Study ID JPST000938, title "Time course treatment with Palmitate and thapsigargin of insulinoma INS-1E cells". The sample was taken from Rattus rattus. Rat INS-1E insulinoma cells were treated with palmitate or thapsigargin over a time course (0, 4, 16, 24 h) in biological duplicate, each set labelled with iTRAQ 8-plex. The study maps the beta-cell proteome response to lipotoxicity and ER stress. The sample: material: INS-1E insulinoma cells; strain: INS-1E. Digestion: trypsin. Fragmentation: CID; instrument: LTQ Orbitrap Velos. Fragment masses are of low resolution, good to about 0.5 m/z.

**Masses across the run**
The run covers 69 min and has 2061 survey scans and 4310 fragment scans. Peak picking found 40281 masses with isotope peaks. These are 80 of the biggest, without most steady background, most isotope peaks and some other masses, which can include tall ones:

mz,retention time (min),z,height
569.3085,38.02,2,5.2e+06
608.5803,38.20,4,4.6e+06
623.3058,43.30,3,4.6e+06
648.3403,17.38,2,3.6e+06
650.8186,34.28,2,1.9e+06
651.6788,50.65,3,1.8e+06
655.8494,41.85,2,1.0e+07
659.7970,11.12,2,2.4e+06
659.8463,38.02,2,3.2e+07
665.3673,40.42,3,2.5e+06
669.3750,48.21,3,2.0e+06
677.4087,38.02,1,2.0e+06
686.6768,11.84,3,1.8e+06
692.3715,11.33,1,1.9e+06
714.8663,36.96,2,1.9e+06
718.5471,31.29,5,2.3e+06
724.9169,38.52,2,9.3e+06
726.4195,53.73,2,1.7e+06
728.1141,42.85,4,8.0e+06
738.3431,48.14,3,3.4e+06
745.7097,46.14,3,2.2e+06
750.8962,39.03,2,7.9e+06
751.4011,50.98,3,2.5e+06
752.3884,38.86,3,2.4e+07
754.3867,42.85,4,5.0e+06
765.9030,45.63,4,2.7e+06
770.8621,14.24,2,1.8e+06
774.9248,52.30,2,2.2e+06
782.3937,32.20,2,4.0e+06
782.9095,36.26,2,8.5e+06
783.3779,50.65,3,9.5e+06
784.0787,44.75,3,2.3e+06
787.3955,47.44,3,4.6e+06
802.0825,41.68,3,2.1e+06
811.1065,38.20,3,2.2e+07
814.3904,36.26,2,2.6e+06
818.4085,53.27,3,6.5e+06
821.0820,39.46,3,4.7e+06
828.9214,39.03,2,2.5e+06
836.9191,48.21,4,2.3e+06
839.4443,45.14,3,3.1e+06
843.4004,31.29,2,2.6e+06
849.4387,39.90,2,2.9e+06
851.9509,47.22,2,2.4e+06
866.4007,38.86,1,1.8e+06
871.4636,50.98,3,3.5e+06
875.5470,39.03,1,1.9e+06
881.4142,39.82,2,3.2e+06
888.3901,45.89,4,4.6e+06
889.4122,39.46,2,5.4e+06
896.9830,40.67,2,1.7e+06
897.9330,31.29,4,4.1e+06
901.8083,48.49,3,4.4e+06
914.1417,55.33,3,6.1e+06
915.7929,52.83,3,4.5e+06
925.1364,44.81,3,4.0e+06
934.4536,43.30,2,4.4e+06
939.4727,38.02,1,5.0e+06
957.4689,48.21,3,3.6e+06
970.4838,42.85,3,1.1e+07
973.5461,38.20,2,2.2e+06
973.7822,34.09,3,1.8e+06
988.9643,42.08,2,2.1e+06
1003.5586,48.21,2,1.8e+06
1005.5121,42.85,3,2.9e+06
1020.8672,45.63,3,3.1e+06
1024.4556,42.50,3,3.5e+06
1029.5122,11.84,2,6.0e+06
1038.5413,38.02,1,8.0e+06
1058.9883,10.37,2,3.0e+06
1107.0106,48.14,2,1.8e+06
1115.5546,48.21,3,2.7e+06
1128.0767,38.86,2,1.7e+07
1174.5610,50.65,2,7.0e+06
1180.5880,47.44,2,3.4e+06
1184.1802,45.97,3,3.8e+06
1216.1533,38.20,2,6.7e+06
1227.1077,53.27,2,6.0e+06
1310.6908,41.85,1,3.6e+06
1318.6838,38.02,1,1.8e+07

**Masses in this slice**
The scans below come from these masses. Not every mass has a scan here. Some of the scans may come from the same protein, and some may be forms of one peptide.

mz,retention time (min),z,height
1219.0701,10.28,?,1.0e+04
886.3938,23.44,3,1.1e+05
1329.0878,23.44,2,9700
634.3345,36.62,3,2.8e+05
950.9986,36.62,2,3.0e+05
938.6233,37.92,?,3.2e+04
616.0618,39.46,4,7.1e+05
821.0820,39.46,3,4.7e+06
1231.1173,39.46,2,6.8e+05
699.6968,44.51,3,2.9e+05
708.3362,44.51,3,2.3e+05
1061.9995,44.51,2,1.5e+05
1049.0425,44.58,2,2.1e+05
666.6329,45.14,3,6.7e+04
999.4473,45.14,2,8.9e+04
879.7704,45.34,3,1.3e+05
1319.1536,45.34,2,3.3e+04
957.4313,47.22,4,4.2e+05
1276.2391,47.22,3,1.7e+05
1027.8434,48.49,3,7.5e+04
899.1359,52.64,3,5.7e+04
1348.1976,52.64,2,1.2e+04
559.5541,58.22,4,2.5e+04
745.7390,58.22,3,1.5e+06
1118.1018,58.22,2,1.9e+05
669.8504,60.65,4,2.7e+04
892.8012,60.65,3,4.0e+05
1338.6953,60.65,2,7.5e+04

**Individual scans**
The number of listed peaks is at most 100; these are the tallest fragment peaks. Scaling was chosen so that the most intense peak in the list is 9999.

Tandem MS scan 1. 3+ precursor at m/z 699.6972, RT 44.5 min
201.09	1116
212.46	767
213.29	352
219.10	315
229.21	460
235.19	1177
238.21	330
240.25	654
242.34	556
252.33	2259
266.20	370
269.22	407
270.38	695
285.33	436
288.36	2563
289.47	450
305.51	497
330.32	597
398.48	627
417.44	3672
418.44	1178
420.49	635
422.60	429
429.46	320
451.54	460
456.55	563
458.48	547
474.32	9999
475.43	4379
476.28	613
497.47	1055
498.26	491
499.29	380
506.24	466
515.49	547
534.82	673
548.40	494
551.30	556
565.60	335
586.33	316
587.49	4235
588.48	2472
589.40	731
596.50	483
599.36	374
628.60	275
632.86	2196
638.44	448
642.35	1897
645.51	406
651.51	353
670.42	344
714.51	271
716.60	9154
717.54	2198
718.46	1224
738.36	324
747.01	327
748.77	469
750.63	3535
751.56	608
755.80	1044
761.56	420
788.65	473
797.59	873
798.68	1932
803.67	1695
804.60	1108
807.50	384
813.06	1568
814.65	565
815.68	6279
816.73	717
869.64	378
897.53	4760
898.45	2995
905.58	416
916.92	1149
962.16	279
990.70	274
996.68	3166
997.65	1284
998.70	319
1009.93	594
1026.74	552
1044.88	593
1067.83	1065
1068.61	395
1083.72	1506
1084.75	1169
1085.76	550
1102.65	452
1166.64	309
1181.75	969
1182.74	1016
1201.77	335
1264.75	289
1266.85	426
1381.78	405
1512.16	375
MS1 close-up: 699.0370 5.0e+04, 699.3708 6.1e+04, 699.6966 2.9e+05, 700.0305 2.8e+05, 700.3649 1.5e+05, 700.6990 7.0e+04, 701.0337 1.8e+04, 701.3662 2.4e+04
First choice: [iTRAQ8plex]-DQSDFVGQTVELGELR
Certainty: 99%
Alternatives: nothing close
From: Cyclin-G-associated kinase (Gak, P97874, Rattus norvegicus)
Fragment ions: 270.38 is y2-H2O, 288.36 is y2, 417.44 is y3, 418.44 is y3 13C, 420.49 is b1, 474.32 is y4, 475.43 is y4 13C, 548.40 is b2, 587.49 is y5, 716.60 is y6, 717.54 is y6 13C, 750.63 is b4, 751.56 is b4 13C, 755.80 is b11++, 797.59 is y7-H2O, 798.68 is y7-NH3, 803.67 is b12-H2O++, 815.68 is y7, 816.73 is y7 13C, 869.64 is a5, 897.53 is b5, 898.45 is b5 13C, 905.58 is b14++, 962.16 is b15++, 996.68 is b6, 997.65 is b6 13C, 1026.74 is y9-H2O, 1044.88 is y9, 1083.72 is y10-H2O, 1084.75 is y10-H2O 13C, 1181.75 is b8, 1264.75 is b9-H2O, 1381.78 is b10

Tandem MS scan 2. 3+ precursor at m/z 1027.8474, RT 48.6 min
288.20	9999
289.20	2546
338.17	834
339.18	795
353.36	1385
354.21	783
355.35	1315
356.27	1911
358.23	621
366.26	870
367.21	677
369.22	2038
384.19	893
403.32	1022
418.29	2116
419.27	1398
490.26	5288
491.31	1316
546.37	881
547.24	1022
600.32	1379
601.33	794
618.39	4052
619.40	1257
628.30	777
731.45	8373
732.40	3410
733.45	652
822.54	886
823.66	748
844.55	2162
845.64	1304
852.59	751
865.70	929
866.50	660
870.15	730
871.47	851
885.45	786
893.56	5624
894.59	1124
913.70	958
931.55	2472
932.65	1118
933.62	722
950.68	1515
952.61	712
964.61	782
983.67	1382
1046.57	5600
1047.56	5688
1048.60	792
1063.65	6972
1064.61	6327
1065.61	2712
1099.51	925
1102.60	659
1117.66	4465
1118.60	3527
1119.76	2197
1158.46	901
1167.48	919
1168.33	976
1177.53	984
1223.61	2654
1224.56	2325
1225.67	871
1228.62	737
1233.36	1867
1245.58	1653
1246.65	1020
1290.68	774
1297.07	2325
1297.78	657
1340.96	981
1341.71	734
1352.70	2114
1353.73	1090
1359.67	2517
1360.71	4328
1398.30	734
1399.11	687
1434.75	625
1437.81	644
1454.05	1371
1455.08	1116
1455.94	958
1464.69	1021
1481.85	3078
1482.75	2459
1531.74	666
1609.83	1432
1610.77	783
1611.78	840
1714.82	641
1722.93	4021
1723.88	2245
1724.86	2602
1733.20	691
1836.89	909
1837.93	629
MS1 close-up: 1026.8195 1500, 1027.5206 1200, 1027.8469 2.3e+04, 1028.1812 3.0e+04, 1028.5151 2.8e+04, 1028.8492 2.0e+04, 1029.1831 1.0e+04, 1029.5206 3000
First choice: [iTRAQ8plex]-LQM[Oxidation]EAGLC[Carbamidomethyl]EEQLNQADSLLQSDIR
Certainty: 90%
Alternatives: nothing close
From: a variant or close relative of Plectin (Plec, P30427, Rattus norvegicus)
Fragment ions: 288.20 is y2, 366.26 is y6++, 403.32 is y3, 418.29 is b1, 490.26 is y4, 491.31 is y4 13C, 546.37 is b2, 600.32 is y5-H2O, 618.39 is y5, 619.40 is y5 13C, 731.45 is y6, 732.40 is y6 13C, 822.54 is b4, 844.55 is y7, 845.64 is y7 13C, 865.70 is y15++, 893.56 is b5, 894.59 is b5 13C, 931.55 is y8, 932.65 is y8 13C, 950.68 is b6, 1046.57 is y9, 1063.65 is b7, 1117.66 is y10, 1118.60 is y10 13C, 1223.61 is b8, 1224.56 is b8 13C, 1228.62 is y11-NH3, 1245.58 is y11, 1246.65 is y11 13C, 1297.07 is b20++, 1341.71 is y12-H2O, 1352.70 is b9, 1353.73 is b9 13C, 1359.67 is y12, 1464.69 is b10-NH3, 1481.85 is b10, 1482.75 is b10 13C, 1609.83 is b11, 1610.77 is b11 13C, 1722.93 is b12, 1723.88 is b12 13C, 1836.89 is b13, 1837.93 is b13 13C

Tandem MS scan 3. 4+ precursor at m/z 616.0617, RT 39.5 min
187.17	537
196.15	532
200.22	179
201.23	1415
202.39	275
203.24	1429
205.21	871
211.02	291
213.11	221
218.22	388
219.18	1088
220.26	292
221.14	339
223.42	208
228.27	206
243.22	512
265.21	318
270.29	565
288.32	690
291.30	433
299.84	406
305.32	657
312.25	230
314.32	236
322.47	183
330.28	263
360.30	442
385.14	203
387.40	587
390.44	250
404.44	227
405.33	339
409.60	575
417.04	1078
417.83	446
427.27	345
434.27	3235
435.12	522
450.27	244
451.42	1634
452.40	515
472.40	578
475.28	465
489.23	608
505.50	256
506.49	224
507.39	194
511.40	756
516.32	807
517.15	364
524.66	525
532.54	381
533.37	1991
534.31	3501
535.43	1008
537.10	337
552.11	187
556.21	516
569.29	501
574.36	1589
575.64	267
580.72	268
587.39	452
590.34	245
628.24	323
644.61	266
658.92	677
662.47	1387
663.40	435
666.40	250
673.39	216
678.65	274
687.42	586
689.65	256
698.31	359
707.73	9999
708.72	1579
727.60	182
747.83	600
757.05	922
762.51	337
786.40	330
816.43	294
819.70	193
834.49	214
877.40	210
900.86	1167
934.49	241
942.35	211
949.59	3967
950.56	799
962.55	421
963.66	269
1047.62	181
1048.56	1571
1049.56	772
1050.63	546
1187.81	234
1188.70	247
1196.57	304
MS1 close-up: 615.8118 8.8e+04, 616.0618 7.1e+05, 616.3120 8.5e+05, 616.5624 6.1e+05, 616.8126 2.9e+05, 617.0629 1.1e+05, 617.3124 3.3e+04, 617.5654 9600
First choice: [iTRAQ8plex]-EVEGDDVPESIM[Oxidation]LEM[Oxidation]K[iTRAQ8plex]
Certainty: 99%
Alternatives: nothing close
From: Heterogeneous nuclear ribonucleoprotein U-like protein 2 (Hnrnpul2, A6HZV0, Rattus norvegicus)
Fragment ions: 434.27 is b1, 435.12 is b1 13C, 451.42 is y1, 452.40 is y1 13C, 533.37 is b2, 658.92 is y8++, 662.47 is b3, 663.40 is b3 13C, 707.73 is y9++, 757.05 is y10++, 816.43 is b5-H2O, 834.49 is b5, 900.86 is y13++, 949.59 is b6, 950.56 is b6 13C, 1048.56 is b7, 1049.56 is b7 13C

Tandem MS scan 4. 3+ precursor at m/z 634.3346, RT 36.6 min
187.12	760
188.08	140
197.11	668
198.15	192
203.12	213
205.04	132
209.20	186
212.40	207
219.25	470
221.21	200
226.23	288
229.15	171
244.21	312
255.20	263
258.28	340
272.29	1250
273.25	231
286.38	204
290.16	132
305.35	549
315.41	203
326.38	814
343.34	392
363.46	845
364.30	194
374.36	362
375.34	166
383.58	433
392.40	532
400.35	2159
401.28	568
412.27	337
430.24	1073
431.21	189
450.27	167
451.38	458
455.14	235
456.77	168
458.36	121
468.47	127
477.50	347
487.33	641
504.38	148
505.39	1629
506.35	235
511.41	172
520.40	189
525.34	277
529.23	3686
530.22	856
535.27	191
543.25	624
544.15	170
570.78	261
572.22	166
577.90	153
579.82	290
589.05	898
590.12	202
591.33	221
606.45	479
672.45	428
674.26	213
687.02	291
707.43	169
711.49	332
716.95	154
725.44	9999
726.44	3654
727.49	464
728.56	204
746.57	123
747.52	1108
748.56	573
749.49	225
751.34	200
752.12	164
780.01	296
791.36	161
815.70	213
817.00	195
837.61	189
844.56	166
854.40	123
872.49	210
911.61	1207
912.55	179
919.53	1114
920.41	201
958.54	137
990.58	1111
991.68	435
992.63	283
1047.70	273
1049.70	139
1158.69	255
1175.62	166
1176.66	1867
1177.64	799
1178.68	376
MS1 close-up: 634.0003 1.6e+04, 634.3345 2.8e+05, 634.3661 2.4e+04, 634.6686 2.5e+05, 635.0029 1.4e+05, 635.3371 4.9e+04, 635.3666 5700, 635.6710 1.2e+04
First choice: [iTRAQ8plex]-SLELN[Deamidated]GAGEPVEGAPR
Certainty: 90%
Alternatives: nothing close
From: Striatin 4 (Strn4, A0A8I6AK86, Rattus norvegicus)
Fragment ions: 255.20 is y2-NH3, 272.29 is y2, 343.34 is y3, 363.46 is y7++, 392.40 is b1, 400.35 is y4, 401.28 is y4 13C, 487.33 is b2-H2O, 505.39 is b2, 506.35 is b2 13C, 529.23 is y5, 530.22 is y5 13C, 589.05 is b9++, 606.45 is a3, 687.02 is b11++, 725.44 is y7, 726.44 is y7 13C, 747.52 is b4, 748.56 is b4 13C, 780.01 is b13++, 911.61 is y9, 912.55 is y9 13C, 919.53 is b6, 920.41 is b6 13C, 990.58 is b7, 991.68 is b7 13C, 1047.70 is b8, 1158.69 is b9-H2O, 1176.66 is b9, 1177.64 is b9 13C

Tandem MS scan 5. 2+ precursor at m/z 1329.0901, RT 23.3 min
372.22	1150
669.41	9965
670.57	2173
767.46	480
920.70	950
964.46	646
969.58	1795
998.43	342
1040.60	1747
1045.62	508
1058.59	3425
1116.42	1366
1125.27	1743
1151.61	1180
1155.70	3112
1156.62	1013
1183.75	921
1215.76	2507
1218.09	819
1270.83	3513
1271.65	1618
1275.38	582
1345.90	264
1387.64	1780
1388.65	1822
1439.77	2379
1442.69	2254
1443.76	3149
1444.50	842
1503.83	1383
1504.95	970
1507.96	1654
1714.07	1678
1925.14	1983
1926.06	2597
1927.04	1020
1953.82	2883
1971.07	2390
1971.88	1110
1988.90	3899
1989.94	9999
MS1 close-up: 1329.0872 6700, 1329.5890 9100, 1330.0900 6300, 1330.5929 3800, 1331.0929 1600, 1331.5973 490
First choice: [iTRAQ8plex]-SSRFEEDDGDVAM[Oxidation]NDPQDGPR
Certainty: 90%
Alternatives: nothing close
From: Nuclear RNA export factor 1 (Nxf1, O88984, Rattus norvegicus)
Fragment ions: 669.41 is y6, 670.57 is y6 13C, 767.46 is y7-NH3, 1040.60 is b6, 1045.62 is y9, 1116.42 is y10, 1155.70 is b7, 1156.62 is b7 13C, 1215.76 is y11, 1270.83 is b8, 1271.65 is b8 13C, 1387.64 is y13, 1388.65 is y13 13C, 1442.69 is b10, 1988.90 is b15

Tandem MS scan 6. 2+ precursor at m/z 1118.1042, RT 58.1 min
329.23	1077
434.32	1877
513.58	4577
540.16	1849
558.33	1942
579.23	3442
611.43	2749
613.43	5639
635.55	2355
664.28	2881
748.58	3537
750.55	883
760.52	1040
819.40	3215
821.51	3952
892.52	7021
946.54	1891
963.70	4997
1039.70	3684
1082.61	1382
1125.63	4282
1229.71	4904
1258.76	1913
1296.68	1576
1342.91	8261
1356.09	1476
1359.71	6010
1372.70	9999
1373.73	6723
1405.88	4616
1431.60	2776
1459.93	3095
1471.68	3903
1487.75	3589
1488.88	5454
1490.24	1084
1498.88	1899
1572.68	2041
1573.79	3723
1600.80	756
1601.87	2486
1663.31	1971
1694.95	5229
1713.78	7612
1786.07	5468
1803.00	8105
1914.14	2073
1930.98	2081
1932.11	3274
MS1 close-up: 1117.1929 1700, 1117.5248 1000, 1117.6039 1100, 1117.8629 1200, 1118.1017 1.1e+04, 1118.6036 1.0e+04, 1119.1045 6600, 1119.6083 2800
First choice: [iTRAQ8plex]-ETELDAFFDDLLAK[iTRAQ8plex]
Certainty: 99%
Alternatives: nothing close
From: Secretagogin (Scgn, Q6R556, Rattus norvegicus)
Fragment ions: 434.32 is b1, 635.55 is y3, 664.28 is b3, 748.58 is y4, 892.52 is b5, 946.54 is b6-NH3, 963.70 is b6, 1082.61 is a7, 1125.63 is y7, 1372.70 is b9, 1373.73 is b9 13C, 1487.75 is b10, 1600.80 is b11, 1713.78 is b12

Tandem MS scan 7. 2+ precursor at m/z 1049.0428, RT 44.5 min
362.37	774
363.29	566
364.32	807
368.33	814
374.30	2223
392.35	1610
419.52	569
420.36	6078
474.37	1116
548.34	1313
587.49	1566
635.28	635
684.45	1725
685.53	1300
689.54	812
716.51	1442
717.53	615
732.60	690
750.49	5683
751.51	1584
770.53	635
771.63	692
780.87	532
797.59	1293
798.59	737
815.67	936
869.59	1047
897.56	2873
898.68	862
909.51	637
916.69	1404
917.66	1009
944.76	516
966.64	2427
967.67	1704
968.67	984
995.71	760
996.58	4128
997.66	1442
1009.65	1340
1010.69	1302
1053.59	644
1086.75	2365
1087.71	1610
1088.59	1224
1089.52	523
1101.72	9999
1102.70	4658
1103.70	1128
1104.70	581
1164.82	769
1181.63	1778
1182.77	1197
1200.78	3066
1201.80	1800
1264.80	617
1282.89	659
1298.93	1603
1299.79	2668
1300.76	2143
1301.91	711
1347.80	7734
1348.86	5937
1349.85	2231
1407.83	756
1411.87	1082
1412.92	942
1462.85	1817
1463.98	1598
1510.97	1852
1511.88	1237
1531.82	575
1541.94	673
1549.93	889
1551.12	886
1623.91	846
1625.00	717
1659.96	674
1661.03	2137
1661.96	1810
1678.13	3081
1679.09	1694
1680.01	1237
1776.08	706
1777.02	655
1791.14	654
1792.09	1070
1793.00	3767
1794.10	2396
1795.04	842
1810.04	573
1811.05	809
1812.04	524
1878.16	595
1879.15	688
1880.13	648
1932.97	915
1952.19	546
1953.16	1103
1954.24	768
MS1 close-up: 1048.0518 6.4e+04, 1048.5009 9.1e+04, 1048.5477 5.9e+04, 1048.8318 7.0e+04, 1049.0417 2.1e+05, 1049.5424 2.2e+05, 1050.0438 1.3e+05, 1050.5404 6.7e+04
The same neutral mass as scan 1, in a different charge state and at about the same time. Recurring here: scan 1's b4, b5, b6, b8, y4, y5, y6 and y7.
First choice: [iTRAQ8plex]-DQSDFVGQTVELGELR
Certainty: 99%
Alternatives: nothing close
From: Cyclin-G-associated kinase (Gak, P97874, Rattus norvegicus)
Fragment ions: 392.35 is a1, 420.36 is b1, 474.37 is y4, 548.34 is b2, 587.49 is y5, 716.51 is y6, 717.53 is y6 13C, 750.49 is b4, 751.51 is b4 13C, 797.59 is y7-H2O, 815.67 is y7, 869.59 is a5, 897.56 is b5, 898.68 is b5 13C, 916.69 is y8, 917.66 is y8 13C, 996.58 is b6, 997.66 is b6 13C, 1053.59 is b7, 1101.72 is y10, 1102.70 is y10 13C, 1181.63 is b8, 1200.78 is y11, 1201.80 is y11 13C, 1264.80 is b9-H2O, 1282.89 is b9, 1347.80 is y12, 1348.86 is y12 13C, 1462.85 is y13, 1463.98 is y13 13C, 1510.97 is b11, 1511.88 is b11 13C, 1531.82 is y14-H2O, 1549.93 is y14, 1551.12 is y14 13C, 1623.91 is b12, 1625.00 is b12 13C, 1659.96 is y15-H2O, 1678.13 is y15, 1679.09 is y15 13C, 1793.00 is b14-NH3, 1794.10 is b14-NH3 13C, 1810.04 is b14

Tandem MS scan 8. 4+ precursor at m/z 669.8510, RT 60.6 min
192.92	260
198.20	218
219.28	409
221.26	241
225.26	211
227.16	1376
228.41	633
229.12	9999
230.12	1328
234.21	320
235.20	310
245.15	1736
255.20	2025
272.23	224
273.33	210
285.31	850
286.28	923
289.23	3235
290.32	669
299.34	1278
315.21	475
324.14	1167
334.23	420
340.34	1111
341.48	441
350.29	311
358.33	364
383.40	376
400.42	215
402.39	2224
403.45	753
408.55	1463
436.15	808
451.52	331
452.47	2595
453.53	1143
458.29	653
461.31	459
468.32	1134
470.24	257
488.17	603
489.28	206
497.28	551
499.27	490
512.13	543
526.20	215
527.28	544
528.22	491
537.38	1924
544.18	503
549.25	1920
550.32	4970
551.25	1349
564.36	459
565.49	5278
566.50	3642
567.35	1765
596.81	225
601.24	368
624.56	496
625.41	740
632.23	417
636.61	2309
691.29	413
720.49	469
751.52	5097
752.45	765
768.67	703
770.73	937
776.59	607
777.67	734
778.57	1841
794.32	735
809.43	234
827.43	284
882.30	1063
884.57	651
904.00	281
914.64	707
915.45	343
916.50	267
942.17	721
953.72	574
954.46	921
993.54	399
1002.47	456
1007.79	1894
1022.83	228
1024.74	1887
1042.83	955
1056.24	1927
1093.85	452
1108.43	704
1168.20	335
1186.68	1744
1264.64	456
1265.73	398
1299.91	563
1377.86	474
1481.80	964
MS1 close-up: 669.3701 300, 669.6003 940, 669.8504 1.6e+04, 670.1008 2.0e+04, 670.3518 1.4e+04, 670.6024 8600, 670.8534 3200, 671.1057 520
First choice: [iTRAQ8plex]-FLVLDEADGLLSQGYSDFINR
Certainty: 99%
Alternatives: nothing close
From: ATP-dependent RNA helicase DDX1 (Ddx1, Q641Y8, Rattus norvegicus)
Fragment ions: 272.23 is y2-NH3, 289.23 is y2, 402.39 is y3, 403.45 is y3 13C, 452.47 is b1, 550.32 is y9++, 565.49 is b2, 636.61 is a3, 751.52 is y6, 752.45 is y6 13C, 777.67 is b4, 882.30 is b14++, 914.64 is y7, 915.45 is y7 13C, 954.46 is y8-NH3 or b15-H2O++, 1186.68 is y10, 1377.86 is b10

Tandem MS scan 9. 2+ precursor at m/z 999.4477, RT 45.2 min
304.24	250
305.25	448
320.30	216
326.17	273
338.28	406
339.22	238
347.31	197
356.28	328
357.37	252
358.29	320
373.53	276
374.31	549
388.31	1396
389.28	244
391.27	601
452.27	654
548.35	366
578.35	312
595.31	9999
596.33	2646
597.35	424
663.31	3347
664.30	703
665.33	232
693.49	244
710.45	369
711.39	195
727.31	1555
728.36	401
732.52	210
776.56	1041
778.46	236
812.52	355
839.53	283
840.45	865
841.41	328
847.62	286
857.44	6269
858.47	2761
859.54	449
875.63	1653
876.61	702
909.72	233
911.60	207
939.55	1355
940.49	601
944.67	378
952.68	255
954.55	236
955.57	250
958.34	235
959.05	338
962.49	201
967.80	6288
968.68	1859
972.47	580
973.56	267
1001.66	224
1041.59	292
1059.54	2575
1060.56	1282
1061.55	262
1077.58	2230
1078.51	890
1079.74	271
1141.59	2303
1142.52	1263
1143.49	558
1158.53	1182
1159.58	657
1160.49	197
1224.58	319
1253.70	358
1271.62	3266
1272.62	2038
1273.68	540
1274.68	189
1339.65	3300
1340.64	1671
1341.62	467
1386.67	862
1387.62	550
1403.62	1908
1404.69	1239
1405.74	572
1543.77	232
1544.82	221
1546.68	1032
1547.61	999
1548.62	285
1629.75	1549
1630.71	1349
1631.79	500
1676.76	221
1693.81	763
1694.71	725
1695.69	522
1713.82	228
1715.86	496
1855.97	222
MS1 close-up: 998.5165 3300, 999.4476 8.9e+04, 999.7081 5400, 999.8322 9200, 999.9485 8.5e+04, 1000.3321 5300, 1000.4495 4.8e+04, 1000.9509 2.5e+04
First choice: [iTRAQ8plex]-M[Oxidation]C[Carbamidomethyl]DLVSDFDGFSER
Certainty: 99%
Alternatives: nothing close
From: Adenylosuccinate synthetase isozyme 2 (Adss2, A6JGD7, Rattus norvegicus)
Fragment ions: 304.24 is y2, 391.27 is y3, 452.27 is b1, 578.35 is y5-NH3, 595.31 is y5, 596.33 is y5 13C, 710.45 is y6, 711.39 is y6 13C, 727.31 is b3, 728.36 is b3 13C, 812.52 is a4, 840.45 is b4, 841.41 is b4 13C, 857.44 is y7, 858.47 is y7 13C, 911.60 is a5, 939.55 is b5, 940.49 is b5 13C, 972.47 is y8, 973.56 is y8 13C, 1059.54 is y9, 1060.56 is y9 13C, 1141.59 is b7, 1142.52 is b7 13C, 1158.53 is y10, 1159.58 is y10 13C, 1253.70 is y11-H2O, 1271.62 is y11, 1272.62 is y11 13C, 1386.67 is y12, 1387.62 is y12 13C, 1403.62 is b9, 1404.69 is b9 13C, 1546.68 is y13, 1547.61 is y13 13C, 1676.76 is b12-H2O

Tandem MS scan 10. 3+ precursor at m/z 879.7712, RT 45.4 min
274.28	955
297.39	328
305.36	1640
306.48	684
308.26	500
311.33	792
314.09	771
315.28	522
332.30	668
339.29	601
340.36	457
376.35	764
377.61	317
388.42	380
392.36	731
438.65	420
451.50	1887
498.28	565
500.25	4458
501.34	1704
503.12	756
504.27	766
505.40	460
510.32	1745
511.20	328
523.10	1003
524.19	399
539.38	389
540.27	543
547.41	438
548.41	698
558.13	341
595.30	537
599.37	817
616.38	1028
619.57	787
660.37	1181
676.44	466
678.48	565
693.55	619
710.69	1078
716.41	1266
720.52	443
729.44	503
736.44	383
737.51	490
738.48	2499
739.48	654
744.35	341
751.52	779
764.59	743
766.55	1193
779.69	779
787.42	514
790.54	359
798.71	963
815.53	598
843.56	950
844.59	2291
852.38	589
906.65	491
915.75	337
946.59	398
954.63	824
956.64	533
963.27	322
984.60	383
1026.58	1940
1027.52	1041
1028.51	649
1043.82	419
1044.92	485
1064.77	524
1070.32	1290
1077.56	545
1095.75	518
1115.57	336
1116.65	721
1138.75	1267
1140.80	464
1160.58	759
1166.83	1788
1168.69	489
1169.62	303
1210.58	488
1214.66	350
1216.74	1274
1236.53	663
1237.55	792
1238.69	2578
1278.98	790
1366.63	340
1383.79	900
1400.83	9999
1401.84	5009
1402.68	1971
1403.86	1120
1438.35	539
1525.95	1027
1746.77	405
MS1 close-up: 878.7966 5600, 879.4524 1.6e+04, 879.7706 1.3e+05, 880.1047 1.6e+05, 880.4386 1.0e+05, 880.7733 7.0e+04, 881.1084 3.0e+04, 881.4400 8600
First choice: [iTRAQ8plex]-SFPDQFSTGEPPSLDEVPEVR
Certainty: 99%
Alternatives: nothing close
From: Carboxypeptidase D (Cpd, Q9JHW1, Rattus norvegicus)
Fragment ions: 274.28 is y2, 392.36 is b1, 500.25 is y4, 501.34 is y4 13C, 539.38 is b2, 599.37 is y5, 619.57 is y11++, 751.52 is b4, 843.56 is y7, 956.64 is y8, 1026.58 is b6, 1027.52 is b6 13C, 1140.80 is y10, 1214.66 is b8, 1237.55 is y11, 1366.63 is y12, 1400.83 is b10, 1401.84 is b10 13C

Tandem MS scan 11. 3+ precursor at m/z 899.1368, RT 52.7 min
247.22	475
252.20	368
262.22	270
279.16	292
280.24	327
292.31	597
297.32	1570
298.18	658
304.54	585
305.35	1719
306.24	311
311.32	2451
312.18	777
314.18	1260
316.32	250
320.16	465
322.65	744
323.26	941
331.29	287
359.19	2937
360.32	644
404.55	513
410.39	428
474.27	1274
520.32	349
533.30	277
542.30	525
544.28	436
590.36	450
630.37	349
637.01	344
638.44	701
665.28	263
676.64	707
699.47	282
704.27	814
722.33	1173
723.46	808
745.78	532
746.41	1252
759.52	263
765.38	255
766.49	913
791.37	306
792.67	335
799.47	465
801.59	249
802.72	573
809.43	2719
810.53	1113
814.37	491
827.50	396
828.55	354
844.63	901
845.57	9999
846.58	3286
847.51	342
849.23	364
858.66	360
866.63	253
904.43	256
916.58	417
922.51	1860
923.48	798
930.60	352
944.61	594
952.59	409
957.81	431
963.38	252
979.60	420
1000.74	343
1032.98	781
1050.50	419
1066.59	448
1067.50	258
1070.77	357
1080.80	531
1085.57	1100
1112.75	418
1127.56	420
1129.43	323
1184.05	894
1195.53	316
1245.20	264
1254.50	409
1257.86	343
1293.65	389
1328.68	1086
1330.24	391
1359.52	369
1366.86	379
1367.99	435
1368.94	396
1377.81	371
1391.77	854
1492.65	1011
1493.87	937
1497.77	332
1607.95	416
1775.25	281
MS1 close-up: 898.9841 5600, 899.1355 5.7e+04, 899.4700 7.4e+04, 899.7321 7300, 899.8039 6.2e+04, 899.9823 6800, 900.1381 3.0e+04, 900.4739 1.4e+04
First choice: [iTRAQ8plex]-VQDVVPQALLDQYLSM[Oxidation]TDPSR
Certainty: 99%
Alternatives: nothing close
From: Serine/threonine-protein phosphatase 4 regulatory subunit 1 (Ppp4r1, Q8VI02, Rattus norvegicus)
Fragment ions: 262.22 is y2, 359.19 is y3, 360.32 is y3 13C, 474.27 is y4, 630.37 is b3-NH3, 704.27 is y6-H2O, 722.33 is y6, 746.41 is b4, 791.37 is y7-H2O, 809.43 is y7, 810.53 is y7 13C, 845.57 is b5, 846.58 is b5 13C, 922.51 is y8, 923.48 is y8 13C, 1070.77 is b7, 1085.57 is y9, 1328.68 is y11, 1367.99 is b10, 1368.94 is b10 13C

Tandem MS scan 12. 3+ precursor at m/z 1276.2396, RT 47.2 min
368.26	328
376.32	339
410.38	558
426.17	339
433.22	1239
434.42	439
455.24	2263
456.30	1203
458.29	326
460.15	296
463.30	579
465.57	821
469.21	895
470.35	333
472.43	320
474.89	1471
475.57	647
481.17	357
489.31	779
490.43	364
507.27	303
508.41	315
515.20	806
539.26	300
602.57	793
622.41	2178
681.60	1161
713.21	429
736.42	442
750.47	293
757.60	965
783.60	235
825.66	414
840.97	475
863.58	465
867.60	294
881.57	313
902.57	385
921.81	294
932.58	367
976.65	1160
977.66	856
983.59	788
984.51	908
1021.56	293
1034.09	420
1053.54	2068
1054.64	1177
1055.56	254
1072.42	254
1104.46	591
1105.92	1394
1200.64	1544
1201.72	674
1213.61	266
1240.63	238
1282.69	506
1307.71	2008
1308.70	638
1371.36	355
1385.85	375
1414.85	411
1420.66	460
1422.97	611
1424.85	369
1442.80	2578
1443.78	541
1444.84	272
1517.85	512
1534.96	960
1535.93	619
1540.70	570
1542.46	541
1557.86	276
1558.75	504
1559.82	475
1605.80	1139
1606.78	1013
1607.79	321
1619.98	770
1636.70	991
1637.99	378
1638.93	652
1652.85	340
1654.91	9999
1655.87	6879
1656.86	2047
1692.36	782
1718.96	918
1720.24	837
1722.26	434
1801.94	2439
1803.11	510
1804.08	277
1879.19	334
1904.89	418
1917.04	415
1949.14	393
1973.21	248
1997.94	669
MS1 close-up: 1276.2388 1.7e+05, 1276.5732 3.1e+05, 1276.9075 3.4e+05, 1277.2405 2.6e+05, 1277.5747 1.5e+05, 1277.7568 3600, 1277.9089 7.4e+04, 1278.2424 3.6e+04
First choice: [iTRAQ8plex]-QTFTGHESDINAIC[Carbamidomethyl]FFPN[Deamidated]GNAFATGSDDATC[Carbamidomethyl]R
Certainty: 90%
Alternatives: nothing close
From: Guanine nucleotide-binding protein G(I)/G(S)/G(T) subunit beta-1 (Gnb1, P54311, Rattus norvegicus)
Fragment ions: 433.22 is b1, 434.42 is b1 13C, 507.27 is y4, 622.41 is y5, 681.60 is b3, 881.57 is y8, 976.65 is b6, 977.66 is b6 13C, 1053.54 is y10, 1054.64 is y10 13C, 1105.92 is b7, 1200.64 is y11, 1201.72 is y11 13C, 1307.71 is b9, 1308.70 is b9 13C, 1385.85 is y13, 1442.80 is y14, 1443.78 is y14 13C, 1517.85 is b11-NH3, 1534.96 is b11, 1535.93 is b11 13C, 1540.70 is y15-NH3, 1557.86 is y15, 1605.80 is b12, 1606.78 is b12 13C, 1654.91 is y16, 1655.87 is y16 13C, 1718.96 is b13, 1801.94 is y17, 1803.11 is y17 13C, 1879.19 is b14, 1949.14 is y18

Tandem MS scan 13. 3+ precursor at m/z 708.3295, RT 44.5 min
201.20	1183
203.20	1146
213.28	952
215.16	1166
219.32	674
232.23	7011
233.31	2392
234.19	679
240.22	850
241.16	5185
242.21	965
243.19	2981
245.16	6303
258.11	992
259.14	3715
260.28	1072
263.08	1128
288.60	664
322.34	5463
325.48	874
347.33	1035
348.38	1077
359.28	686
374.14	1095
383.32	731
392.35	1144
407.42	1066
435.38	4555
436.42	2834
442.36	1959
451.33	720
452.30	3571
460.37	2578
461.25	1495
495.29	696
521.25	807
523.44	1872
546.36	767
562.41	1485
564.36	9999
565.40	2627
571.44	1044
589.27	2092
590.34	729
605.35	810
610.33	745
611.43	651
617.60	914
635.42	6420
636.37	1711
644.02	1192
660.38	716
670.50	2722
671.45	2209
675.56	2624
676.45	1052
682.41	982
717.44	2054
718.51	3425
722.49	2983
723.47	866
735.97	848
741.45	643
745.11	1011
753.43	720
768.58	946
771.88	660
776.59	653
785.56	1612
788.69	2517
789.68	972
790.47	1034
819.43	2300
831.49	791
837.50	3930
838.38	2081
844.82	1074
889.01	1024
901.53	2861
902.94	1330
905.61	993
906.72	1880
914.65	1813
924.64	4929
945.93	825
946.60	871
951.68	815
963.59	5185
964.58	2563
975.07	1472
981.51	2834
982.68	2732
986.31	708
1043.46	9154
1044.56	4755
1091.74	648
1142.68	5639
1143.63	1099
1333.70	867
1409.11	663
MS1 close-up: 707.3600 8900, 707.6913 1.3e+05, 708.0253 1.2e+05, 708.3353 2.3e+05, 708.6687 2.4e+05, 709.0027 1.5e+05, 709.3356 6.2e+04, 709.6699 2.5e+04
First choice: [iTRAQ8plex]-M[Oxidation]AFDEEVGSDSAELFR
Certainty: 90%
Alternatives: nothing close
From: SET binding factor 1 (Sbf1, M0RAP5, Rattus norvegicus)
Fragment ions: 322.34 is y2, 435.38 is y3, 452.30 is b1, 495.29 is a2, 523.44 is b2, 546.36 is y4-H2O, 564.36 is y4, 565.40 is y4 13C, 605.35 is y11++, 635.42 is y5, 636.37 is y5 13C, 644.02 is b9++, 722.49 is y6, 723.47 is y6 13C, 735.97 is b11-H2O++, 745.11 is b11++, 785.56 is b4, 837.50 is y7, 838.38 is y7 13C, 901.53 is b14++, 914.65 is b5, 924.64 is y8, 975.07 is b15++, 981.51 is y9, 1043.46 is b6, 1044.56 is b6 13C, 1142.68 is b7, 1143.63 is b7 13C

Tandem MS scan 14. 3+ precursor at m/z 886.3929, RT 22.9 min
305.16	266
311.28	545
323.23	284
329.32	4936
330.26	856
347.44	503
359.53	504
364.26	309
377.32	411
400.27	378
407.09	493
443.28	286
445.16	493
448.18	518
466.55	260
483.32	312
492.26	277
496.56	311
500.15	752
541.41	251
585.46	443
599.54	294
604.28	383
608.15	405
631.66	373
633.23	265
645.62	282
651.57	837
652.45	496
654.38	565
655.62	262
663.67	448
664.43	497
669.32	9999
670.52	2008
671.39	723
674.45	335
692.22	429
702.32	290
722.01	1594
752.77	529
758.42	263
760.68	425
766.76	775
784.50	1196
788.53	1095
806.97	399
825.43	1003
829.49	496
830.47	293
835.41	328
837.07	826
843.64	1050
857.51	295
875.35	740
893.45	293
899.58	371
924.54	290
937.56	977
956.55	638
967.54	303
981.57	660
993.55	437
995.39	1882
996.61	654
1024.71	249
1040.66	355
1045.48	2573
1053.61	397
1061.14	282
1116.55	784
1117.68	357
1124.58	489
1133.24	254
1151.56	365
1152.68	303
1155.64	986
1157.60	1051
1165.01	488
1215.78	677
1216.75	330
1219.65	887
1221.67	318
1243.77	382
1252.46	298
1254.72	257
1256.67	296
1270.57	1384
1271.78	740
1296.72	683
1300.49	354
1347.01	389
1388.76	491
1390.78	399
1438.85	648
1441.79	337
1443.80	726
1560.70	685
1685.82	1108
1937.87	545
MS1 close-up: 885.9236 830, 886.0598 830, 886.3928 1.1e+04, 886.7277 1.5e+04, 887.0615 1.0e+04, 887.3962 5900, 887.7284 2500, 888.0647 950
The same neutral mass as scan 5, at another charge and at about the same time. The peaks in common include that scan's b6, b7, b8, y6, y9, y10 and y11.
First choice: [iTRAQ8plex]-SSRFEEDDGDVAM[Oxidation]NDPQDGPR
Certainty: 99%
Alternatives: nothing close
From: Nuclear RNA export factor 1 (Nxf1, O88984, Rattus norvegicus)
Fragment ions: 311.28 is y3-H2O, 329.32 is y3, 364.26 is a1, 651.57 is y6-H2O, 669.32 is y6, 670.52 is y6 13C, 722.01 is b10++, 784.50 is y7, 806.97 is b12++, 937.56 is b14++, 995.39 is b15++, 1040.66 is b6, 1045.48 is y9, 1116.55 is y10, 1117.68 is y10 13C, 1155.64 is b7, 1215.78 is y11, 1216.75 is y11 13C, 1270.57 is b8

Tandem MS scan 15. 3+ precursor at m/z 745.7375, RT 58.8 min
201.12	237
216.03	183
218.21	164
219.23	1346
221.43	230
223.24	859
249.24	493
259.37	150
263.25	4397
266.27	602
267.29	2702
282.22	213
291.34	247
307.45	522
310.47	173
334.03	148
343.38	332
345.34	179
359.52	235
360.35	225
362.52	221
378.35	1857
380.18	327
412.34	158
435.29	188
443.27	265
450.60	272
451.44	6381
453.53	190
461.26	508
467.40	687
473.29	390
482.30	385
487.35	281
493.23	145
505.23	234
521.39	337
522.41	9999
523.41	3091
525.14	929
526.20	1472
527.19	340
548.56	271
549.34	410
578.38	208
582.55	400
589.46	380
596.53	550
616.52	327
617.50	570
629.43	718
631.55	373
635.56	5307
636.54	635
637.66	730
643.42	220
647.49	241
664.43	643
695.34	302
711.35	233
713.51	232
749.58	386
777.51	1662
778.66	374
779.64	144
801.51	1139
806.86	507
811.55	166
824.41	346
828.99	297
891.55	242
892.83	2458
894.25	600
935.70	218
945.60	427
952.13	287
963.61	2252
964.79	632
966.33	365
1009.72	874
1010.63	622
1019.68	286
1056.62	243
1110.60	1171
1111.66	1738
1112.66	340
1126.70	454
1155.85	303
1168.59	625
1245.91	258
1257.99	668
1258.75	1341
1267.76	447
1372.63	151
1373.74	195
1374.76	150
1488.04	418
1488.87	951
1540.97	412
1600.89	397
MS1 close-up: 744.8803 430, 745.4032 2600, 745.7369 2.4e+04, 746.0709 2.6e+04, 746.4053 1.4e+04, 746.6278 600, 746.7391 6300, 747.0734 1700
Same neutral mass as scan 6, at another charge. Recurring here: scan 6's b3, b6, b11 and y3.
First choice: [iTRAQ8plex]-ETELDAFFDDLLAK[iTRAQ8plex]
Certainty: 99%
Alternatives: nothing close
From: Secretagogin (Scgn, Q6R556, Rattus norvegicus)
Fragment ions: 451.44 is y1, 522.41 is y2, 523.41 is y2 13C, 617.50 is y3-H2O, 629.43 is b8++, 635.56 is y3, 664.43 is b3, 749.58 is a4, 777.51 is b4, 778.66 is b4 13C, 892.83 is y13-H2O++ or b13++, 945.60 is b6-H2O, 963.61 is b6, 964.79 is b6 13C, 1110.60 is b7, 1600.89 is b11

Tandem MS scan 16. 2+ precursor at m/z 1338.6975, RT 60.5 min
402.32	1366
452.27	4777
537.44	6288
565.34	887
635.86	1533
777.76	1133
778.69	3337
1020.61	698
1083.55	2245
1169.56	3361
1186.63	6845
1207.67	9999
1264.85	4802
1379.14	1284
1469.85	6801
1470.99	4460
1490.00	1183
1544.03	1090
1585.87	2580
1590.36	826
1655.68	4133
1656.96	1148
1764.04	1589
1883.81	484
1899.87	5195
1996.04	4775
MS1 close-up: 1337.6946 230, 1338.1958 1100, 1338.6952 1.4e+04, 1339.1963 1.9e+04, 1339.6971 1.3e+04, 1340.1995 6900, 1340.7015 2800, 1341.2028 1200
Same neutral mass as scan 8, in a different charge state and at about the same time. Recurring here: scan 8's b1, b2, b4, y3 and y10.
First choice: [iTRAQ8plex]-FLVLDEADGLLSQGYSDFINR
Certainty: 90%
Alternatives: nothing close
From: ATP-dependent RNA helicase DDX1 (Ddx1, Q641Y8, Rattus norvegicus)
Fragment ions: 402.32 is y3, 452.27 is b1, 537.44 is a2, 565.34 is b2, 777.76 is b4, 1169.56 is y10-NH3, 1186.63 is y10, 1207.67 is b8, 1264.85 is b9, 1469.85 is y13, 1470.99 is y13 13C, 1655.68 is y15, 1899.87 is y17, 1996.04 is b16-NH3 or y18-NH3

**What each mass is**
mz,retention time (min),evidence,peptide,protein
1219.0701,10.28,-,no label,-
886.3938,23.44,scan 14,[iTRAQ8plex]-SSRFEEDDGDVAM[Oxidation]NDPQDGPR,Nxf1
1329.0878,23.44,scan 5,[iTRAQ8plex]-SSRFEEDDGDVAM[Oxidation]NDPQDGPR,Nxf1
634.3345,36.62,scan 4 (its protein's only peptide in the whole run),[iTRAQ8plex]-SLELN[Deamidated]GAGEPVEGAPR,Strn4 (rests on one peptide)
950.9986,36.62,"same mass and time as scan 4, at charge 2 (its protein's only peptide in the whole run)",[iTRAQ8plex]-SLELN[Deamidated]GAGEPVEGAPR,Strn4 (rests on one peptide)
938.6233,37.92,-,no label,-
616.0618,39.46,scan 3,[iTRAQ8plex]-EVEGDDVPESIM[Oxidation]LEM[Oxidation]K[iTRAQ8plex],Hnrnpul2
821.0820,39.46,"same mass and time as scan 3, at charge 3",[iTRAQ8plex]-EVEGDDVPESIM[Oxidation]LEM[Oxidation]K[iTRAQ8plex],Hnrnpul2
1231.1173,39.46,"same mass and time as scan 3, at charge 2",[iTRAQ8plex]-EVEGDDVPESIM[Oxidation]LEM[Oxidation]K[iTRAQ8plex],Hnrnpul2
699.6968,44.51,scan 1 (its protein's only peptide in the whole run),[iTRAQ8plex]-DQSDFVGQTVELGELR,Gak (rests on one peptide)
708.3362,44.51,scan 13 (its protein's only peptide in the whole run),[iTRAQ8plex]-M[Oxidation]AFDEEVGSDSAELFR,Sbf1 (rests on one peptide)
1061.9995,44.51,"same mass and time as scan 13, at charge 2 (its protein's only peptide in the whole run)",[iTRAQ8plex]-M[Oxidation]AFDEEVGSDSAELFR,Sbf1 (rests on one peptide)
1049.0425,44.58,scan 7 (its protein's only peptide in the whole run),[iTRAQ8plex]-DQSDFVGQTVELGELR,Gak (rests on one peptide)
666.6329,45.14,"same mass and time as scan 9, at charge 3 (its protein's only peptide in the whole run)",[iTRAQ8plex]-M[Oxidation]C[Carbamidomethyl]DLVSDFDGFSER,Adss2 (rests on one peptide)
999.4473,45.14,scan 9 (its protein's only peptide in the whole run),[iTRAQ8plex]-M[Oxidation]C[Carbamidomethyl]DLVSDFDGFSER,Adss2 (rests on one peptide)
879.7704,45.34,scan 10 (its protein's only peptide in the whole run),[iTRAQ8plex]-SFPDQFSTGEPPSLDEVPEVR,Cpd (rests on one peptide)
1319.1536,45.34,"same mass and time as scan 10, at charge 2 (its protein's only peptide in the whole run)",[iTRAQ8plex]-SFPDQFSTGEPPSLDEVPEVR,Cpd (rests on one peptide)
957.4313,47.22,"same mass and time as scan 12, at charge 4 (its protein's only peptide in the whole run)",[iTRAQ8plex]-QTFTGHESDINAIC[Carbamidomethyl]FFPN[Deamidated]GNAFATGSDDATC[Carbamidomethyl]R,Gnb1 (rests on one peptide)
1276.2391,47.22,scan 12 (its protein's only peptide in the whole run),[iTRAQ8plex]-QTFTGHESDINAIC[Carbamidomethyl]FFPN[Deamidated]GNAFATGSDDATC[Carbamidomethyl]R,Gnb1 (rests on one peptide)
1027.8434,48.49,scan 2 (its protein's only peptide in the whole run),[iTRAQ8plex]-LQM[Oxidation]EAGLC[Carbamidomethyl]EEQLNQADSLLQSDIR,a variant or close relative of Plec (rests on one peptide)
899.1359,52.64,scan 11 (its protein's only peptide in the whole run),[iTRAQ8plex]-VQDVVPQALLDQYLSM[Oxidation]TDPSR,Ppp4r1 (rests on one peptide)
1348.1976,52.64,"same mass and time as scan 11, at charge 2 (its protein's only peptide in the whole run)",[iTRAQ8plex]-VQDVVPQALLDQYLSM[Oxidation]TDPSR,Ppp4r1 (rests on one peptide)
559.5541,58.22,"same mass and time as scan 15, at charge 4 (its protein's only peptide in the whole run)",[iTRAQ8plex]-ETELDAFFDDLLAK[iTRAQ8plex],Scgn (rests on one peptide)
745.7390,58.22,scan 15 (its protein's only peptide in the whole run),[iTRAQ8plex]-ETELDAFFDDLLAK[iTRAQ8plex],Scgn (rests on one peptide)
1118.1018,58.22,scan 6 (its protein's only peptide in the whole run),[iTRAQ8plex]-ETELDAFFDDLLAK[iTRAQ8plex],Scgn (rests on one peptide)
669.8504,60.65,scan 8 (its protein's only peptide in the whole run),[iTRAQ8plex]-FLVLDEADGLLSQGYSDFINR,Ddx1 (rests on one peptide)
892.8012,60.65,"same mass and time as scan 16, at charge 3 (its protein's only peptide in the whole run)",[iTRAQ8plex]-FLVLDEADGLLSQGYSDFINR,Ddx1 (rests on one peptide)
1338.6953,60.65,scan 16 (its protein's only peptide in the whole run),[iTRAQ8plex]-FLVLDEADGLLSQGYSDFINR,Ddx1 (rests on one peptide)